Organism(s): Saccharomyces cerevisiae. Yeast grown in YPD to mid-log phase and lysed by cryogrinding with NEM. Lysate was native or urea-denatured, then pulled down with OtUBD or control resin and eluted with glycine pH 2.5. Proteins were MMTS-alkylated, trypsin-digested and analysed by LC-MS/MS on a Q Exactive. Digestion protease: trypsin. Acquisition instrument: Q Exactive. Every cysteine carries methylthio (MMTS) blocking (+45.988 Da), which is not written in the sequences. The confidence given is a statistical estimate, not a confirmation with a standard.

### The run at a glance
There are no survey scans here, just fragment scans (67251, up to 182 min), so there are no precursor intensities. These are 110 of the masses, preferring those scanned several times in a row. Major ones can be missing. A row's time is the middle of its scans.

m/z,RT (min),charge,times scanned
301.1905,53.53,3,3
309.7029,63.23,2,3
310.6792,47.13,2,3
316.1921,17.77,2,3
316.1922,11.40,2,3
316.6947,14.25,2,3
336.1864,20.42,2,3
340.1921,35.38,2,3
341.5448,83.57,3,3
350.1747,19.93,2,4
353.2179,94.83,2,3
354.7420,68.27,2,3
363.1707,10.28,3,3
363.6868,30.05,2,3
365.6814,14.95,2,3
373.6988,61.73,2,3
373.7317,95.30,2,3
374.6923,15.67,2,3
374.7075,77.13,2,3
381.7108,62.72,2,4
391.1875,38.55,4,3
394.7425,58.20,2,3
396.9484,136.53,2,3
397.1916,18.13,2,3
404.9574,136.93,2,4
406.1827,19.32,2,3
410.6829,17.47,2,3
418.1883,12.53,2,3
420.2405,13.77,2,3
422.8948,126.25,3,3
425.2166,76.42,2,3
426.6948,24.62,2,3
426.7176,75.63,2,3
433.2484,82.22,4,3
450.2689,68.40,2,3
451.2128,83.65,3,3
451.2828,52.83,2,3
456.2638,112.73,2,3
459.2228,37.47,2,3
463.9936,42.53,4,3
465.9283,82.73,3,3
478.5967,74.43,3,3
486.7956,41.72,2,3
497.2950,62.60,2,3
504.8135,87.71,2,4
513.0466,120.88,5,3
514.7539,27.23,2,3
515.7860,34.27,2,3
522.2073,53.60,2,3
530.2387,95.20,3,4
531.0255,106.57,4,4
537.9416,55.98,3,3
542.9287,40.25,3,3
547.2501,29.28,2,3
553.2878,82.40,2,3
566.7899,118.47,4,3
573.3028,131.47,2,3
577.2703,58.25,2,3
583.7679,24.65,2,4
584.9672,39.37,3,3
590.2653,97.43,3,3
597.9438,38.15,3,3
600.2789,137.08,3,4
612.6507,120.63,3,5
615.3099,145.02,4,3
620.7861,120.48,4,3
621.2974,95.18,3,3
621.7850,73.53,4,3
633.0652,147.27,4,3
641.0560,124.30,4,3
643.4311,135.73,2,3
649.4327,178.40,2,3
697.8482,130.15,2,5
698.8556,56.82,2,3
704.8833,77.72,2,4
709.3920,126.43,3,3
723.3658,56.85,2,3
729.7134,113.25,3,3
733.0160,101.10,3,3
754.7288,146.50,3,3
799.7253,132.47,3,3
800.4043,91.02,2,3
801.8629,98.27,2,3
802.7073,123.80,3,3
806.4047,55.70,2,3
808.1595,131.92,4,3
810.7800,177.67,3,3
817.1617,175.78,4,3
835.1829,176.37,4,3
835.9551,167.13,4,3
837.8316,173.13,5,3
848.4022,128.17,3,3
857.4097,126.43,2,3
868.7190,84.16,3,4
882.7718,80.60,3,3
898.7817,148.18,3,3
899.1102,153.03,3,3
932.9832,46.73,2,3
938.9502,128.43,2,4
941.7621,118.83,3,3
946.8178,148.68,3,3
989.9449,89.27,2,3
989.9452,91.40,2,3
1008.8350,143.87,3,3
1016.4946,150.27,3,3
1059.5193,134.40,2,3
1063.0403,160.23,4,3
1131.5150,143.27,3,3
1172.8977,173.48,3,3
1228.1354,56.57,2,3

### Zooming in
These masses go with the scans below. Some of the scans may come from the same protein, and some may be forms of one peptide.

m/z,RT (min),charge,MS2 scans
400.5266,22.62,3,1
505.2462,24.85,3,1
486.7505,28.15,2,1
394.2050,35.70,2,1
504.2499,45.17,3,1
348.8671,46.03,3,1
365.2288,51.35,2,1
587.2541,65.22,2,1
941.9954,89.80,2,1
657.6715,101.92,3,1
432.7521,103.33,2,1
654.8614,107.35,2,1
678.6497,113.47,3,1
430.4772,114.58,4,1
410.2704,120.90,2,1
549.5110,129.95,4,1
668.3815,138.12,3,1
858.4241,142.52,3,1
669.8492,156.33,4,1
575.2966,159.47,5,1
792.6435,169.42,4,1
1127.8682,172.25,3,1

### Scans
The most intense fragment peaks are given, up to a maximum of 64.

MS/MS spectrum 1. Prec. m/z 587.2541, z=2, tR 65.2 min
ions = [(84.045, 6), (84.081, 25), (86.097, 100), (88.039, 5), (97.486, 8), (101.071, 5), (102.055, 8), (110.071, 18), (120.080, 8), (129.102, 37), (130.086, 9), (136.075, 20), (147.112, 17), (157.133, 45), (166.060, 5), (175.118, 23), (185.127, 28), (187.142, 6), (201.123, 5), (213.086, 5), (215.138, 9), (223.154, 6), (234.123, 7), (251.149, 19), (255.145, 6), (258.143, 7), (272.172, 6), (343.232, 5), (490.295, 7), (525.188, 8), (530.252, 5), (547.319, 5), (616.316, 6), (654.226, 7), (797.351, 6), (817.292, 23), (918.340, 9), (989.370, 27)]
Ion assignments: imm E-H2O = 84.045 | imm L/I = 86.097 | imm E = 102.055 | imm Y = 136.075 | a2 = 157.133 | y1 = 175.118 | b2 = 185.127 | y4 = 525.188 | y5 = 654.226 | y6 = 817.292 | y7 = 918.340 | y8 = 989.370
Candidate peptides:
  ALATYENCSR (almost certain, 99%)
From: Trafficking protein particle complex III-specific subunit 85 (TRS85, P46944)

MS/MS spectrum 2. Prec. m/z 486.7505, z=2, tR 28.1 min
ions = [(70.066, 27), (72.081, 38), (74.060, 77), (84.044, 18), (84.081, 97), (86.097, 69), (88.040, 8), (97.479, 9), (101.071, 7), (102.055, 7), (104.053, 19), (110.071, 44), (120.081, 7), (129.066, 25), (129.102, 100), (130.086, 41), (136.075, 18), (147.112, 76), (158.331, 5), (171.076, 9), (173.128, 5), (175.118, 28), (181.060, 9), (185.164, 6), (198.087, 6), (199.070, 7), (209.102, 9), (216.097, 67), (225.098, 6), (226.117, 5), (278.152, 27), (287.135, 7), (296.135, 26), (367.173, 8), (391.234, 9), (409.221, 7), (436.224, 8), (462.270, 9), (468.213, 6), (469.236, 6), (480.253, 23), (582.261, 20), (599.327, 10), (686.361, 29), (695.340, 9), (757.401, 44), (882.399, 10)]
Ion assignments: a1 = 74.060 | imm K-NH3 = 84.081 | imm L/I = 86.097 | imm M = 104.053 | imm H = 110.071 | y1-H2O = 129.102 | y1-NH3 = 130.086 | y1 = 147.112 | b2-H2O = 198.087 | b2-NH3 = 199.070 | int. HA = 209.102 | b2 = 216.097 | int. SH = 225.098 | y2 = 278.152 | b3 = 287.135 | int. ASH = 296.135 | int. ASHA = 367.173 | y3 = 391.234 | y8^2+ = 436.224 | y4 = 462.270 | b6 = 582.261 | y5 = 599.327 | y6 = 686.361 | b7 = 695.340 | y7 = 757.401
Candidate peptides:
  TNASHAIMK (almost certain, 99%)
From: U3 small nucleolar RNA-associated protein 20 (UTP20, P35194)

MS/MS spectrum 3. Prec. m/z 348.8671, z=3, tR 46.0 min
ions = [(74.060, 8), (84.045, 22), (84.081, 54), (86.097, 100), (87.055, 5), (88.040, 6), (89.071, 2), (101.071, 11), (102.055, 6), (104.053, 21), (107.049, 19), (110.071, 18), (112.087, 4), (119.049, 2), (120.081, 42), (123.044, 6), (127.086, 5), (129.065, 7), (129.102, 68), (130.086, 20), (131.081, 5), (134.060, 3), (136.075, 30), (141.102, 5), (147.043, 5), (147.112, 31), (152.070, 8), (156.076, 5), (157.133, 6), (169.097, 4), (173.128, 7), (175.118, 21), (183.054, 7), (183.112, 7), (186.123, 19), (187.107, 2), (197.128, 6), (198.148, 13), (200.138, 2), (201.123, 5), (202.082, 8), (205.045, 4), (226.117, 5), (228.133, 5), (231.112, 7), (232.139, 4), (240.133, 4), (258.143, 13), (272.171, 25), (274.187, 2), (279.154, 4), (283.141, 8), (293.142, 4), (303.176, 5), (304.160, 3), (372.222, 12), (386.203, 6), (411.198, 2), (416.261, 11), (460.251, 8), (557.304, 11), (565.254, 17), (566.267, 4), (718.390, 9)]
Ion assignments: y1^2+ = 74.060 | imm Q-NH3 = 84.045 | imm K-NH3 = 84.081 | imm L/I = 86.097 | imm N = 87.055 | imm Q = 101.071 | imm M = 104.053 | y1-H2O = 129.102 | y1-NH3 = 130.086 | y1 = 147.112 | a2 = 200.138 | b2 = 228.133 | y6^3+ = 240.133 | y2-NH3 = 258.143 | y3 = 372.222 | y6 = 718.390
Candidate peptides:
  LNVSMKPQK (highly likely, 90%)
From: Translation initiation factor RLI1 (RLI1, Q03195)

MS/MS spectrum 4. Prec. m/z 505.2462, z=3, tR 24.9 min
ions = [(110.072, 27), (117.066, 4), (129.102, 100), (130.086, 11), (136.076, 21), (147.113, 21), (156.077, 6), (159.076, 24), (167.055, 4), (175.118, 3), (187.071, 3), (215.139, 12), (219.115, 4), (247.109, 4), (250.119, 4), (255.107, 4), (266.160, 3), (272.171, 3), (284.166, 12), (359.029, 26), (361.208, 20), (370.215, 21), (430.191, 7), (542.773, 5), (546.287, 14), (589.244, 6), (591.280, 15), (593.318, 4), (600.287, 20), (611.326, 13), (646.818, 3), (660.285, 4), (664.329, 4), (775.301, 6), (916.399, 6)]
Ion assignments: imm H = 110.072 | y1-H2O = 129.102 | y1-NH3 = 130.086 | y1 = 147.113 | a2 = 159.076 | b2 = 187.071 | y2-H2O = 266.160 | y6-H2O^2+ = 361.208 | y6^2+ = 370.215 | b4 = 430.191 | y9^2+ = 542.773 | y10-H2O^2+ = 591.280 | y10^2+ = 600.287 | b6 = 660.285 | y11^2+ = 664.329 | b7 = 775.301
Candidate peptides:
  DAKDTEDLRGEHK (almost certain, 99%)
From: Trafficking protein particle complex III-specific subunit 85 (TRS85, P46944)

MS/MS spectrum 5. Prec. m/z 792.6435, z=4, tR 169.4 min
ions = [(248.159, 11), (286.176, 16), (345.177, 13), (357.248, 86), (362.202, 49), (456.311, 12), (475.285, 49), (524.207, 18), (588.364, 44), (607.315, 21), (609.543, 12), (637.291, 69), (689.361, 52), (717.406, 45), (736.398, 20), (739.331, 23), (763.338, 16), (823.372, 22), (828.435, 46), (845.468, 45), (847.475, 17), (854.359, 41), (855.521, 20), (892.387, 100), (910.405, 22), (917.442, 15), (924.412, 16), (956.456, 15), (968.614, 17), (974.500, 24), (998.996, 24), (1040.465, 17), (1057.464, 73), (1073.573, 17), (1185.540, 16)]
Ion assignments: y2 = 248.159 | y5-NH3^2+ = 286.176 | y3-NH3 = 345.177 | y3 = 362.202 | y4 = 475.285 | b4 = 524.207 | y5 = 588.364 | b5 = 637.291 | y6 = 717.406 | b6 = 823.372 | y7-NH3 = 828.435 | y7 = 845.468 | b7-H2O = 892.387 | b7 = 910.405 | y8 = 974.500 | y17^2+ = 998.996 | b8 = 1057.464 | y9 = 1073.573
Candidate peptides:
  HQEELWSFIADSLKDFM(ox)VEQELLNTK at M+1 (almost certain, 99%)
From: Hexokinase-1 (HXK1, P04806)

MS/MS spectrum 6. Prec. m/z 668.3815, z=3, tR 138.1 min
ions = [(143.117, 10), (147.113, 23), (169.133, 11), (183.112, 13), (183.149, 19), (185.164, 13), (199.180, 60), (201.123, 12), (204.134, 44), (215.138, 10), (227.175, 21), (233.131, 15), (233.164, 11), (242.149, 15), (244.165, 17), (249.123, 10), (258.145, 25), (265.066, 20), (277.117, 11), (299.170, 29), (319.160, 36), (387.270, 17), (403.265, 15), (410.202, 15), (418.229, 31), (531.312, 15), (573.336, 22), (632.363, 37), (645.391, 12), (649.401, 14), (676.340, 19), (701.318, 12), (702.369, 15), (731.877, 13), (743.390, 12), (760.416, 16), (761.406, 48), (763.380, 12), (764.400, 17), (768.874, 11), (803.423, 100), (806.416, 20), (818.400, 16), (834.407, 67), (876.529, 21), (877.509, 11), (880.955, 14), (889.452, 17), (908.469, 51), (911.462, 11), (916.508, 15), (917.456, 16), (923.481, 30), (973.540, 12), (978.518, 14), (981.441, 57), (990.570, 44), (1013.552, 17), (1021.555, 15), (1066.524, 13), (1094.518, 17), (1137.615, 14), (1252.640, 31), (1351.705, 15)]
Ion assignments: a2 = 199.180 | b2 = 227.175 | int. AIN = 299.170 | y3 = 387.270 | y5 = 573.336 | b6 = 649.401 | y6 = 702.369 | y7 = 803.423 | b8 = 876.529 | y8 = 916.508 | b9-NH3 = 973.540 | b9 = 990.570 | y9 = 1013.552
Candidate peptides:
  LLTHLAINNPITEADVLR (almost certain, 99%)
From: tRNA wybutosine-synthesizing protein 2 (TRM12, Q04235)

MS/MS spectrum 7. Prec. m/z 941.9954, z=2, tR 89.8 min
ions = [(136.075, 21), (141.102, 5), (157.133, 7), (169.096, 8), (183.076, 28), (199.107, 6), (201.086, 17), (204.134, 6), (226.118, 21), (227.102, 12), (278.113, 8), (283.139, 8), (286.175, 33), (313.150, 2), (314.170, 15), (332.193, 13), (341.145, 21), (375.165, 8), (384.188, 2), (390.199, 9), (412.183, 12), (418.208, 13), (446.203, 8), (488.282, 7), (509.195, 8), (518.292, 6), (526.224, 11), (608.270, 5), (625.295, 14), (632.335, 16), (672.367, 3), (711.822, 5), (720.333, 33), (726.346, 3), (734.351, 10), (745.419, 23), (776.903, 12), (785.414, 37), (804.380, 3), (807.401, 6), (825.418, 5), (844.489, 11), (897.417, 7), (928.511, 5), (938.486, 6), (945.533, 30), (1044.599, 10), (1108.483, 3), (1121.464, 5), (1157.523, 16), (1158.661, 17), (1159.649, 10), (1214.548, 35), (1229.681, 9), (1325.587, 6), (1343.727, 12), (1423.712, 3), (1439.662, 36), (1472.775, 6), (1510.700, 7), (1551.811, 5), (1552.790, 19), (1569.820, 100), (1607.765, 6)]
Ion assignments: b2-H2O = 183.076 | int. PE-CO = 199.107 | b2 = 201.086 | int. PE = 227.102 | a3 = 286.175 | b3 = 314.170 | int. PEN = 341.145 | y3 = 390.199 | int. PENA = 412.183 | y4 = 518.292 | int. PENAN = 526.224 | int. PENANV = 625.295 | y5 = 632.335 | y12^2+ = 672.367 | y6 = 745.419 | y14-NH3^2+ = 776.903 | y14^2+ = 785.414 | y7 = 844.489 | y8-NH3 = 928.511 | y8 = 945.533 | y9 = 1044.599 | y11 = 1229.681 | y12 = 1343.727 | y13 = 1472.775 | y14-H2O = 1551.811 | y14-NH3 = 1552.790 | y14 = 1569.820
Candidate peptides:
  (ac)-SAIPENANVTVLNKNEK (almost certain, 99%)
From: Nascent polypeptide-associated complex subunit alpha (EGD2, P38879)

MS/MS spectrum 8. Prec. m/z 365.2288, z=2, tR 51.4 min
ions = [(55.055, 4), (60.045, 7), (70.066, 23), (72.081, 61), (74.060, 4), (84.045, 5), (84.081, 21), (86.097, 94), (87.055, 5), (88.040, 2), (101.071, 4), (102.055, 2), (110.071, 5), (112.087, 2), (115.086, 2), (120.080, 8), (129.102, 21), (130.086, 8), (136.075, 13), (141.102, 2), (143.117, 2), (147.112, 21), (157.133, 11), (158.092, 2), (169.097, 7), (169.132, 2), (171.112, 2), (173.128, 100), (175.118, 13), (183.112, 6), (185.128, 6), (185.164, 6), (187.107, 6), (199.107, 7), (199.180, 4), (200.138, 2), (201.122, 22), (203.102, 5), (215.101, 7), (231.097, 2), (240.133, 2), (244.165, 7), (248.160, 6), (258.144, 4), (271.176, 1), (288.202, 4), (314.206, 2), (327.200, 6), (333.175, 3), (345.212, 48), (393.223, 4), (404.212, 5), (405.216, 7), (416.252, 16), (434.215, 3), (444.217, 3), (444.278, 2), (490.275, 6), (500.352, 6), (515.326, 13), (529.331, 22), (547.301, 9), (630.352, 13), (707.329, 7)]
Ion assignments: a1 = 60.045 | imm P = 70.066 | imm T = 74.060 | imm K-NH3 = 84.081 | imm L/I = 86.097 | y1-H2O = 129.102 | y1-NH3 = 130.086 | int. AP-CO = 141.102 | y1 = 147.112 | int. LA-CO = 157.133 | int. AP = 169.097 | int. PT-CO = 171.112 | a2 = 173.128 | b2-H2O = 183.112 | int. LA = 185.128 | int. PT = 199.107 | b2 = 201.122 | y2 = 248.160 | b3 = 314.206 | y3-H2O = 327.200 | y3 = 345.212 | y4 = 416.252 | y5 = 529.331
Candidate peptides:
  SLLAPTK (almost certain, 99%)
From: Translation initiation factor RLI1 (RLI1, Q03195)

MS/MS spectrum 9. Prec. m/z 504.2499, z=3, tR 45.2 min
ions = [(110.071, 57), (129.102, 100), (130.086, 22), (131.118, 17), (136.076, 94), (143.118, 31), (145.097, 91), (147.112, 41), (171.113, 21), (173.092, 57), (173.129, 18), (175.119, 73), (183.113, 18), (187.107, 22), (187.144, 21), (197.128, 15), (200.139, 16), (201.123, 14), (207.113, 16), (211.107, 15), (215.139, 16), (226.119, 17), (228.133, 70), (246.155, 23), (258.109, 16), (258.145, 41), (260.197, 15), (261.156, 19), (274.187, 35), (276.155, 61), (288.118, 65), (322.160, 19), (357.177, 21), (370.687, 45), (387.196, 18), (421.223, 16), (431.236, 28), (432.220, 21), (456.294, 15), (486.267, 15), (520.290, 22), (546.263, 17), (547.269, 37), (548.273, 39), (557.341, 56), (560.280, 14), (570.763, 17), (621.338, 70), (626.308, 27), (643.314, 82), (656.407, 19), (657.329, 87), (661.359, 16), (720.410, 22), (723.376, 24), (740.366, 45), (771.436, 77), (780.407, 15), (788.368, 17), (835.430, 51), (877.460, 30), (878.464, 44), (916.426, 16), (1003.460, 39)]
Ion assignments: imm H = 110.071 | a2 = 143.118 | b2 = 171.113 | y1 = 175.119 | b3 = 258.145 | y3 = 432.220 | y4 = 560.280 | y9^2+ = 570.763 | y5 = 657.329 | b7 = 723.376 | y6 = 788.368 | y7 = 916.426 | y8 = 1003.460
Candidate peptides:
  VASLHSQMPQQER (highly likely, 90%)
From: ATP-dependent RNA helicase DBP8 (DBP8, P38719)

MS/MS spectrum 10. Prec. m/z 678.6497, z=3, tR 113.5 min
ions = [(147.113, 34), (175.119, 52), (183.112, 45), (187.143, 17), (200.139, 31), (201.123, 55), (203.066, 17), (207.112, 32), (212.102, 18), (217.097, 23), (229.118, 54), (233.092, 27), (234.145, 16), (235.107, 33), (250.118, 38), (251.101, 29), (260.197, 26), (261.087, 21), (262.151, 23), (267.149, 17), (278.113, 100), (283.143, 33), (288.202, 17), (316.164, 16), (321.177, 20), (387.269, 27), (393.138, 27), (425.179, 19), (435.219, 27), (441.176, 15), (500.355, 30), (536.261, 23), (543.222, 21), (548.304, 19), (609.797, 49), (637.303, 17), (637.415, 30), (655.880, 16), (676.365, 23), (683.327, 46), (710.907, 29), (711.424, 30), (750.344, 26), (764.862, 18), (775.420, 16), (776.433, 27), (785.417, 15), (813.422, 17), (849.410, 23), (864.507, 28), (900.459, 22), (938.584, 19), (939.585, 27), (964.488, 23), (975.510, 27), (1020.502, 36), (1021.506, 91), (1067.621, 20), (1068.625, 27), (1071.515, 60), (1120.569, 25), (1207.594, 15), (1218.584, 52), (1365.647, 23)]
Ion assignments: y1 = 147.113 | a2 = 201.123 | b2 = 229.118 | y2 = 234.145 | y3 = 321.177 | int. DYN = 393.138 | int. NYF = 425.179 | y4 = 435.219 | int. YNY = 441.176 | y10^2+ = 536.261 | y5 = 548.304 | y11^2+ = 609.797 | y6 = 676.365 | y12^2+ = 683.327 | y13^2+ = 764.862 | y7 = 813.422 | y8 = 900.459 | y10 = 1071.515 | y11 = 1218.584 | y12 = 1365.647
Candidate peptides:
  LDYNYFFGNSHQINSSK (almost certain, 99%)
From: U3 small nucleolar RNA-associated protein 20 (UTP20, P35194)

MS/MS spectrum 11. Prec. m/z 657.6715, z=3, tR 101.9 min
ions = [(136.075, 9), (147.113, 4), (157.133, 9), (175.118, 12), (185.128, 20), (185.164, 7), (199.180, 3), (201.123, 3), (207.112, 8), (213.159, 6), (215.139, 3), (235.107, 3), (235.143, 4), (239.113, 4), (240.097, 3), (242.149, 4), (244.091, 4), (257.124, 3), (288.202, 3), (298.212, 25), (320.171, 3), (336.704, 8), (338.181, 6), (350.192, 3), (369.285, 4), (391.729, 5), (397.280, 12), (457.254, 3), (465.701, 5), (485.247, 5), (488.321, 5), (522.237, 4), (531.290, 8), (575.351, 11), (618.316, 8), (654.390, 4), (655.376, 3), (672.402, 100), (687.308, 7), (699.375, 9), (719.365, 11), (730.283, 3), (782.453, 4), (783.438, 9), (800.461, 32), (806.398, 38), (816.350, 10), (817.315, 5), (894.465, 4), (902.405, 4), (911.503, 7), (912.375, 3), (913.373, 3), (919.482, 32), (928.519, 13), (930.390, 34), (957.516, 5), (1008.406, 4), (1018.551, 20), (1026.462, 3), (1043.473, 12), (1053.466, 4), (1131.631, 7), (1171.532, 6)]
Ion assignments: y1 = 175.118 | b2 = 201.123 | int. FS-CO = 207.112 | int. FS = 235.107 | int. LQ = 242.149 | int. EN = 244.091 | int. QQ = 257.124 | y2 = 288.202 | b3-H2O = 320.171 | y6^2+ = 336.704 | b3 = 338.181 | y7-H2O^2+ = 391.729 | a4 = 457.254 | b8^2+ = 465.701 | b4 = 485.247 | y4 = 488.321 | b9^2+ = 522.237 | y5 = 575.351 | y6-H2O = 654.390 | y6-NH3 = 655.376 | y6 = 672.402 | b6 = 687.308 | y7-H2O = 782.453 | y7-NH3 = 783.438 | y7 = 800.461 | b7 = 816.350 | b8-H2O = 912.375 | b8-NH3 = 913.373 | y8 = 928.519 | b8 = 930.390 | b9 = 1043.473 | b10 = 1171.532
Candidate peptides:
  ISHFSDENLQQPSSLLR (almost certain, 99%)
From: U3 small nucleolar RNA-associated protein 20 (UTP20, P35194)

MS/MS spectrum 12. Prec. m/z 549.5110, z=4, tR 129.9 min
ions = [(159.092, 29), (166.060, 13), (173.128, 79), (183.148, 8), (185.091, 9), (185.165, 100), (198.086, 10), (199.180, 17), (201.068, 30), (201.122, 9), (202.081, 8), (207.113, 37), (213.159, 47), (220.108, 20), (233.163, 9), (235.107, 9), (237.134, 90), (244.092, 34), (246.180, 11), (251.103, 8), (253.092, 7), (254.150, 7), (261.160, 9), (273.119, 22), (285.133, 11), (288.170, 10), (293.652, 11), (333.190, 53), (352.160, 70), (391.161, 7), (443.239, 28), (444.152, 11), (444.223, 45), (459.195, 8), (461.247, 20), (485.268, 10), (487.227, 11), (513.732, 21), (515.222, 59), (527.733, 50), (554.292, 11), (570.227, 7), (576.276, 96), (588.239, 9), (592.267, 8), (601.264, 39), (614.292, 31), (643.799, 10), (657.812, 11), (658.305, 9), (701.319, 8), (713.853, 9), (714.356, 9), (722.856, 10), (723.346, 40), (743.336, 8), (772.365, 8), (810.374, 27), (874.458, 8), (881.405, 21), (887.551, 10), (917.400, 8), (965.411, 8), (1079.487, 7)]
Ion assignments: imm W = 159.092 | int. SF-CO = 207.113 | int. FL-CO = 233.163 | int. SF = 235.107 | b2 = 237.134 | int. DQ = 244.092 | int. HD = 253.092 | int. FL = 261.160 | int. HF = 285.133 | y2 = 333.190 | b3 = 352.160 | int. FDQ = 391.161 | y3-H2O = 443.239 | y3-NH3 = 444.223 | b8^2+ = 459.195 | y3 = 461.247 | a4 = 487.227 | b4 = 515.222 | b9^2+ = 527.733 | y4 = 576.276 | b10-H2O^2+ = 592.267 | b10^2+ = 601.264 | b5 = 614.292 | b11^2+ = 657.812 | y5 = 723.346 | b6 = 743.336 | y6 = 810.374 | y7 = 881.405 | b8 = 917.400
Candidate peptides:
  VHDYVESSHFLASFDQWK (almost certain, 99%)
From: U3 small nucleolar RNA-associated protein 20 (UTP20, P35194)

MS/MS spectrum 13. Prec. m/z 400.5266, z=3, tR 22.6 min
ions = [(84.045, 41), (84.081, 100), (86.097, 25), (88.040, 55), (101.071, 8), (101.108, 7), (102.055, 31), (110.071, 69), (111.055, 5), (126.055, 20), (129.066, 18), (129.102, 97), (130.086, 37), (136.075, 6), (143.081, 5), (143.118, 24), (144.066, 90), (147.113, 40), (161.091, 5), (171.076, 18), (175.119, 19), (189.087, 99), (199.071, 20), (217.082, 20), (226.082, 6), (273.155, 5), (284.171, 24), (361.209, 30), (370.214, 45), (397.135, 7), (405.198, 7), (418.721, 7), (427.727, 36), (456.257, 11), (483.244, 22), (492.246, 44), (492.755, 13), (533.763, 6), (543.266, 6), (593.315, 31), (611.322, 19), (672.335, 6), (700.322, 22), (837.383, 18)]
Ion assignments: imm E-H2O = 84.045 | imm K-NH3 = 84.081 | imm L/I = 86.097 | a1 = 88.040 | imm K = 101.108 | imm E = 102.055 | imm H = 110.071 | y1-H2O = 129.102 | y1-NH3 = 130.086 | y1 = 147.113 | a2 = 189.087 | b2-H2O = 199.071 | b2 = 217.082 | y2 = 284.171 | y6-H2O^2+ = 361.209 | y6^2+ = 370.214 | y7-H2O^2+ = 418.721 | y7^2+ = 427.727 | int. LRGE = 456.257 | y8-H2O^2+ = 483.244 | y8^2+ = 492.246 | y9-H2O^2+ = 533.763
Candidate peptides:
  DTEDLRGEHK (almost certain, 99%)
From: Trafficking protein particle complex III-specific subunit 85 (TRS85, P46944)

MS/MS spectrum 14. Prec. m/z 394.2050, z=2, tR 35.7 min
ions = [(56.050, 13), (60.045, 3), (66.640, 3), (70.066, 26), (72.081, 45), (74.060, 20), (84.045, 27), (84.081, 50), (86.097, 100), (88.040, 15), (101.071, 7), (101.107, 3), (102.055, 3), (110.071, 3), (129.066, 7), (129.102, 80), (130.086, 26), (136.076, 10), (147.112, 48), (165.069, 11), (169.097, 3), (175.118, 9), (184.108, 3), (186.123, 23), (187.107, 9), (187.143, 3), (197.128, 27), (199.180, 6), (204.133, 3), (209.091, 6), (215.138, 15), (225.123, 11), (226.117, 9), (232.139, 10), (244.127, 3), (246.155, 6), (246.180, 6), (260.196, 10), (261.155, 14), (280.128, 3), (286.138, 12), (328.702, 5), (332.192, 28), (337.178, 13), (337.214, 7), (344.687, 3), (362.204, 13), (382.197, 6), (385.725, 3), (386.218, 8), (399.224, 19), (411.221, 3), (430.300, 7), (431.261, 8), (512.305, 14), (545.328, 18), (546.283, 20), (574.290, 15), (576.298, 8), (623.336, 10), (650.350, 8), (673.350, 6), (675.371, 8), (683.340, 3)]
Ion assignments: nothing assigned
Candidate peptides: no reliable match

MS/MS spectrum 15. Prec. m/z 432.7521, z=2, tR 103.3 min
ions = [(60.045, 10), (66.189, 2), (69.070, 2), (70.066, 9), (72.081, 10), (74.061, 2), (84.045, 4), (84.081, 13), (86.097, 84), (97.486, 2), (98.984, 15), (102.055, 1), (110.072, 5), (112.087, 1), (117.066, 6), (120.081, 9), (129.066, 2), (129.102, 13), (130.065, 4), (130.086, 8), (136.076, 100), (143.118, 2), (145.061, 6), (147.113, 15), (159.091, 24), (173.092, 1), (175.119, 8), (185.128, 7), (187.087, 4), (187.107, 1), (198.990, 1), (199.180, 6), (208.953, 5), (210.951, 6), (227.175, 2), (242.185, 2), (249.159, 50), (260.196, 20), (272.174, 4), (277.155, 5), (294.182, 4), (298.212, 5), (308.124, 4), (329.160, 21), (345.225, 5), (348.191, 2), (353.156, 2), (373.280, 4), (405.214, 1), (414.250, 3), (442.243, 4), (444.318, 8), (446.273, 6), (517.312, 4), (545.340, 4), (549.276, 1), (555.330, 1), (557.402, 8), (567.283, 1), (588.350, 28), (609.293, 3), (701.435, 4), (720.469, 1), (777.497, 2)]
Ion assignments: imm K-NH3 = 84.081 | imm L/I = 86.097 | y1-H2O = 129.102 | y1-NH3 = 130.086 | imm Y = 136.076 | y1 = 147.113 | imm W = 159.091 | int. IA = 185.128 | y2-H2O = 242.185 | a2 = 249.159 | y2 = 260.196 | b2 = 277.155 | int. AAW = 329.160 | b3 = 348.191 | int. IAAW = 442.243 | y3 = 446.273 | y4 = 517.312 | y5 = 588.350 | y6 = 701.435
Candidate peptides:
  YIAAWLK (almost certain, 99%)
From: U3 small nucleolar RNA-associated protein 20 (UTP20, P35194)

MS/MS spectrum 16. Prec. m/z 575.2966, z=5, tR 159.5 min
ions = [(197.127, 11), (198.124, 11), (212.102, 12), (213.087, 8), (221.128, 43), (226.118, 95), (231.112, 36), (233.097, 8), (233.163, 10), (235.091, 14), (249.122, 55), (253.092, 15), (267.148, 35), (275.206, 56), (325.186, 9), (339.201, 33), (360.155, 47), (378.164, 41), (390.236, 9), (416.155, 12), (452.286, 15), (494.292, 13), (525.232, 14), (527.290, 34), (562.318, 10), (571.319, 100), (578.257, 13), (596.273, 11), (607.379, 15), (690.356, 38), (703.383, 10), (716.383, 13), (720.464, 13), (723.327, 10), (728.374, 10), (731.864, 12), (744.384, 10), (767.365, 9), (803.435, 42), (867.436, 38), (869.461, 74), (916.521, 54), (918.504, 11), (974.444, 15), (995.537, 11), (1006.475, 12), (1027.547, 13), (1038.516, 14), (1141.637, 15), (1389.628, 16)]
Ion assignments: int. PQ-CO = 198.124 | a2 = 221.128 | int. PQ = 226.118 | b2-H2O = 231.112 | b2 = 249.122 | int. HD = 253.092 | y2 = 275.206 | int. LPQ = 339.201 | b3-H2O = 360.155 | b3 = 378.164 | y3 = 390.236 | int. YHD = 416.155 | int. LPQI = 452.286 | b4 = 525.232 | y4 = 527.290 | y9-H2O^2+ = 562.318 | y9^2+ = 571.319 | b5-H2O = 578.257 | b5 = 596.273 | y5 = 690.356 | y6 = 803.435 | y7 = 916.521 | y8-NH3 = 1027.547 | y9 = 1141.637 | b12 = 1389.628
Candidate peptides:
  FTEFAAEIEHDVQTLPQILYHDKK (almost certain, 99%)
From: U3 small nucleolar RNA-associated protein 20 (UTP20, P35194)
Further peaks fit a co-eluting peptide: GKQSLETICLLLAYK (3+, m/z 575.98): y4 = 494.292 | y5 = 607.379 | y6 = 720.464 | b7 = 744.384 | y7 = 869.461

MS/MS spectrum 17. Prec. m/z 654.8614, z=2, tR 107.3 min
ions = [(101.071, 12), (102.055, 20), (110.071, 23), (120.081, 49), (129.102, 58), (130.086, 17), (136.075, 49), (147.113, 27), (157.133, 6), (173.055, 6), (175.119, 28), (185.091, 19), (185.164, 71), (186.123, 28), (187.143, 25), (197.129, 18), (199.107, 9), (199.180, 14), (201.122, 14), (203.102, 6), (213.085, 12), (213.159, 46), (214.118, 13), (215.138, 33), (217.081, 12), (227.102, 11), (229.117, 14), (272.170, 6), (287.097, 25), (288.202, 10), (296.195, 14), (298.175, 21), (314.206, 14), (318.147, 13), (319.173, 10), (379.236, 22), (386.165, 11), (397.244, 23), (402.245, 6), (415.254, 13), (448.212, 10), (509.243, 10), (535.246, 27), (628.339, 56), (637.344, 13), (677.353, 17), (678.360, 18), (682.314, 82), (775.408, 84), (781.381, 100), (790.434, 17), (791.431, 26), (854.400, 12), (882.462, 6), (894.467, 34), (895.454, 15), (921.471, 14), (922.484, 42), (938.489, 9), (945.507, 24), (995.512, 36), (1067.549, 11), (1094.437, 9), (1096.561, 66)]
Ion assignments: imm E = 102.055 | imm F = 120.081 | y1 = 175.119 | a2 = 185.164 | b2 = 213.159 | b3-H2O = 296.195 | b3 = 314.206 | y3 = 319.173 | b4-H2O = 397.244 | b4 = 415.254 | y4 = 448.212 | y5 = 535.246 | y6 = 682.314 | y7 = 781.381 | y8 = 894.467 | y9 = 995.512 | y10 = 1096.561
Candidate peptides:
  VLTTIVFSESGR (almost certain, 99%)
From: U3 small nucleolar RNA-associated protein 20 (UTP20, P35194)

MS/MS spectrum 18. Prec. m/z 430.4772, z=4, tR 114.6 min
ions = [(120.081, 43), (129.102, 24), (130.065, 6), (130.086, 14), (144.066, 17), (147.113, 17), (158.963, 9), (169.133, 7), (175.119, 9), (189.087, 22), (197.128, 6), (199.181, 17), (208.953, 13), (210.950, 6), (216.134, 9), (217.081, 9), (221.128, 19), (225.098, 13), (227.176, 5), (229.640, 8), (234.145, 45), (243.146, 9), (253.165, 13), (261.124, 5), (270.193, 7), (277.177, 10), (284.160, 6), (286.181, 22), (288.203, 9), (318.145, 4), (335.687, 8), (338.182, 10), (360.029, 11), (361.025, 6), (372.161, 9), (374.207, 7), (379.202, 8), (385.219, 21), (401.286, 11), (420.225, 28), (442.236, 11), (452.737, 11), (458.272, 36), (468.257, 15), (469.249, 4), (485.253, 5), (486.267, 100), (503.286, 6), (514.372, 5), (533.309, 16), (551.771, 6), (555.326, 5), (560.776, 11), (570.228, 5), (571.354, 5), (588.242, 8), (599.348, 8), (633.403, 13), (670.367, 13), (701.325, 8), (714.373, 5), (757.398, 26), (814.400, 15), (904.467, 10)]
Ion assignments: imm F = 120.081 | y1-H2O = 129.102 | y1-NH3 = 130.086 | y1 = 147.113 | int. DT-CO = 189.087 | y2-H2O = 216.134 | int. DT = 217.081 | int. SH = 225.098 | y2 = 234.145 | b2-NH3 = 253.165 | b2 = 270.193 | y5^2+ = 335.687 | int. SHI = 338.182 | y6^2+ = 379.202 | b3 = 385.219 | y3 = 420.225 | y7^2+ = 452.737 | a4 = 458.272 | b4-H2O = 468.257 | int. FSHI = 485.253 | b4 = 486.267 | y4 = 533.309 | y9-H2O^2+ = 551.771 | y9^2+ = 560.776 | a5 = 571.354 | b5 = 599.348 | y5 = 670.367 | b6 = 714.373 | y6 = 757.398 | y7 = 904.467
Candidate peptides:
  LRDTIDTFSHIWSK (almost certain, 99%)
From: U3 small nucleolar RNA-associated protein 20 (UTP20, P35194)

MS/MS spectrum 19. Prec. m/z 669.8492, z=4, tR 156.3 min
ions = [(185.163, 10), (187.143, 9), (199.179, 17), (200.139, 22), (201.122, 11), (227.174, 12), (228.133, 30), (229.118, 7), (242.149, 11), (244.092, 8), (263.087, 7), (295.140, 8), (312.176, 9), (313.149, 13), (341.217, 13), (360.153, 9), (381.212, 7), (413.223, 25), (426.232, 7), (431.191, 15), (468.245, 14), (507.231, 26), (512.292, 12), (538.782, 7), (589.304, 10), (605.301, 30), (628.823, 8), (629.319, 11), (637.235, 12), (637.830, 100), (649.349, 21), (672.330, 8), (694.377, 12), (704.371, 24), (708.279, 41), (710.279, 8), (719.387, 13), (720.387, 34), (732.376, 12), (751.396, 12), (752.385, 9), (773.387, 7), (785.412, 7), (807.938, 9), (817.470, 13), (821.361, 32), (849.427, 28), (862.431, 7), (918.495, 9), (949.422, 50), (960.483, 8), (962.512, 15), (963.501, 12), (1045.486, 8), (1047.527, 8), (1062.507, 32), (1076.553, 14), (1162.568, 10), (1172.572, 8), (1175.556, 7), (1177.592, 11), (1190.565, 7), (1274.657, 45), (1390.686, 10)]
Ion assignments: int. II-CO = 199.179 | int. IN-CO = 200.139 | int. VT = 201.122 | int. II = 227.174 | int. IN = 228.133 | int. IQ = 242.149 | int. PTN-H2O = 295.140 | y2 = 312.176 | int. PTN = 313.149 | int. IIN = 341.217 | int. PFD = 360.153 | y3 = 413.223 | int. NLPT = 426.232 | int. PFDA = 431.191 | y4 = 512.292 | y9^2+ = 538.782 | y10^2+ = 589.304 | y11-H2O^2+ = 628.823 | y11-NH3^2+ = 629.319 | y11^2+ = 637.830 | y5 = 649.349 | int. PFDAIQ = 672.330 | y12^2+ = 694.377 | b6 = 708.279 | y6 = 720.387 | y13^2+ = 751.396 | y14^2+ = 807.938 | b7 = 821.361 | y7 = 849.427 | b8 = 949.422 | y8 = 962.512 | b9-NH3 = 1045.486 | b9 = 1062.507 | y9 = 1076.553 | y10 = 1177.592 | y11 = 1274.657
Candidate peptides:
  KCPFDAIQIINLPTNLEAHVTHR (almost certain, 99%)
From: Translation initiation factor RLI1 (RLI1, Q03195)

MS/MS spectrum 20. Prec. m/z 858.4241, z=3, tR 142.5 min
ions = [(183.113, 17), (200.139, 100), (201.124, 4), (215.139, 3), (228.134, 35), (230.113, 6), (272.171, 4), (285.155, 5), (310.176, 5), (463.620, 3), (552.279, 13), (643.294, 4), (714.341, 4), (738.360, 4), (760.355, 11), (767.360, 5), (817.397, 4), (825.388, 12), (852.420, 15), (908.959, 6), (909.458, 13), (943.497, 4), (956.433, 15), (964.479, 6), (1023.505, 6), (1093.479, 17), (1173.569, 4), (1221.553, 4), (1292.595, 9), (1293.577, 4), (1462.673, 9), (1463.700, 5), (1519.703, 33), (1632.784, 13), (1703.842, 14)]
Ion assignments: a2 = 200.139 | b2 = 228.134 | int. TQ = 230.113 | b3 = 285.155 | y2 = 310.176 | y4 = 552.279 | y5 = 738.360 | y13^2+ = 760.355 | y6 = 825.388 | y15^2+ = 852.420 | y16^2+ = 908.959 | b18-H2O^2+ = 909.458 | y7 = 956.433 | y17-NH3^2+ = 964.479 | y18^2+ = 1023.505 | y8 = 1093.479 | y21^2+ = 1173.569 | y9 = 1221.553 | y10 = 1292.595 | y12 = 1462.673 | y13 = 1519.703 | y14 = 1632.784 | y15 = 1703.842
Candidate peptides:
  NIGNETQIAIGGLAQHMSWNQYK (almost certain, 99%)
From: U3 small nucleolar RNA-associated protein 20 (UTP20, P35194)

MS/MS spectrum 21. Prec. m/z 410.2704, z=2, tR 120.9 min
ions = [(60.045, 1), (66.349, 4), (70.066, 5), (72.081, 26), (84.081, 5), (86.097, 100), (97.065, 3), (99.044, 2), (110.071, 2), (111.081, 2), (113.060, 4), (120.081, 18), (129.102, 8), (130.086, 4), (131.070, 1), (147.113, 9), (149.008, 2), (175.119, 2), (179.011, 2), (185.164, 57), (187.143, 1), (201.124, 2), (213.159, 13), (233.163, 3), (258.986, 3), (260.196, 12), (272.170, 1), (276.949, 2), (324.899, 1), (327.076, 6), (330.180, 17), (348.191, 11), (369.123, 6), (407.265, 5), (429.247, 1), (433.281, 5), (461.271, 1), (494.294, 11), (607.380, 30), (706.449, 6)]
Ion assignments: imm S = 60.045 | imm V = 72.081 | imm K-NH3 = 84.081 | imm L/I = 86.097 | imm F = 120.081 | y1-H2O = 129.102 | y1-NH3 = 130.086 | y1 = 147.113 | a2 = 185.164 | int. LS = 201.124 | b2 = 213.159 | y2 = 260.196 | int. LSF-H2O = 330.180 | int. LSF = 348.191 | y3 = 407.265 | y4 = 494.294 | y5 = 607.380 | y6 = 706.449
Candidate peptides:
  LVLSFIK (highly likely, 95%)
From: U3 small nucleolar RNA-associated protein 20 (UTP20, P35194)

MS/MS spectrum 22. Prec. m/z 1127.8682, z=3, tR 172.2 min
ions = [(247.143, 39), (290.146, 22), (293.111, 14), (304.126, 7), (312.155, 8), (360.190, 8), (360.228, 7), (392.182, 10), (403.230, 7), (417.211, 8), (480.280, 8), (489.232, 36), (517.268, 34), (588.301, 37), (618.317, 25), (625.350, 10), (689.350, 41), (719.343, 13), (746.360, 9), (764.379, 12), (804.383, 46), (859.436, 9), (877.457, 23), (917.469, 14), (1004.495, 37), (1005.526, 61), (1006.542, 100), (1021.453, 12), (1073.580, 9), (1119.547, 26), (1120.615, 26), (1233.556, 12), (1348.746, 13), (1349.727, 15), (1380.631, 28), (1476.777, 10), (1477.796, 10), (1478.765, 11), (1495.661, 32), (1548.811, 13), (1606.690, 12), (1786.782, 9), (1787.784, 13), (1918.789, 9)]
Ion assignments: y2 = 290.146 | int. YE = 293.111 | b3-H2O = 304.126 | int. PVY = 360.190 | int. VYE = 392.182 | y3 = 403.230 | b4-H2O = 417.211 | int. PVYE = 489.232 | y4 = 517.268 | int. PVYEV = 588.301 | y5 = 618.317 | y6 = 689.350 | int. PVYEVM = 719.343 | b7-H2O = 746.360 | b7 = 764.379 | y7 = 804.383 | b8-H2O = 859.436 | b8 = 877.457 | y8 = 917.469 | y9 = 1004.495 | b10 = 1073.580 | y10 = 1119.547 | y11 = 1233.556 | y12 = 1380.631 | y13 = 1495.661 | y14-NH3 = 1606.690 | y15 = 1786.782 | y15 M+1 = 1787.784
Candidate peptides:
  YASIESLLPVYEVMYQDFNDSLDATNIDR (almost certain, 99%)
From: U3 small nucleolar RNA-associated protein 20 (UTP20, P35194)

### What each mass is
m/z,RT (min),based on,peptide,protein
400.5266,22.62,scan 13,DTEDLRGEHK,TRS85
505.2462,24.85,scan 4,DAKDTEDLRGEHK,TRS85
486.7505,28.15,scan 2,TNASHAIMK,UTP20
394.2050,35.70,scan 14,unknown,-
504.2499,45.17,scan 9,VASLHSQMPQQER,DBP8
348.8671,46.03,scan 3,LNVSMKPQK,RLI1
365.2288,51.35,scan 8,SLLAPTK,RLI1
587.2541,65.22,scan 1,ALATYENCSR,TRS85
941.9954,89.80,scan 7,(ac)-SAIPENANVTVLNKNEK,EGD2
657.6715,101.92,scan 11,ISHFSDENLQQPSSLLR,UTP20
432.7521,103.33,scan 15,YIAAWLK,UTP20
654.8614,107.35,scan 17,VLTTIVFSESGR,UTP20
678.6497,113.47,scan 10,LDYNYFFGNSHQINSSK,UTP20
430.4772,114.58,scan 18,LRDTIDTFSHIWSK,UTP20
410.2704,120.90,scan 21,LVLSFIK,UTP20
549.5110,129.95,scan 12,VHDYVESSHFLASFDQWK,UTP20
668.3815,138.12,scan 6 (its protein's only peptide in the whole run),LLTHLAINNPITEADVLR,TRM12 (rests on one peptide)
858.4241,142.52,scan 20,NIGNETQIAIGGLAQHMSWNQYK,UTP20
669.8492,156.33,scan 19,KCPFDAIQIINLPTNLEAHVTHR,RLI1
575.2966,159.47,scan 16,FTEFAAEIEHDVQTLPQILYHDKK,UTP20
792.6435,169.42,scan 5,HQEELWSFIADSLKDFM(ox)VEQELLNTK at M+1,HXK1
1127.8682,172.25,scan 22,YASIESLLPVYEVMYQDFNDSLDATNIDR,UTP20

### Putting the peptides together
- Scans 1, 4 and 13: 3 peptides of Trafficking protein particle complex III-specific subunit 85 (TRS85, P46944). These scans cover residues 486-495 and 588-600 of its 698 residues.
- Scans 2, 10, 11, 12, 15, 16, 17, 18, 20, 21 and 22: 11 peptides of U3 small nucleolar RNA-associated protein 20 (UTP20, P35194). These scans cover residues 38-55, 63-86, 285-313, 317-328, 699-705, 736-749, 972-988, 1091-1107, 1365-1373, 1502-1524 and 2144-2150 of its 2493 residues.
- Scans 3, 8 and 19: 3 peptides of Translation initiation factor RLI1 (RLI1, Q03195). These scans cover residues 64-86, 266-272 and 413-421 of its 608 residues.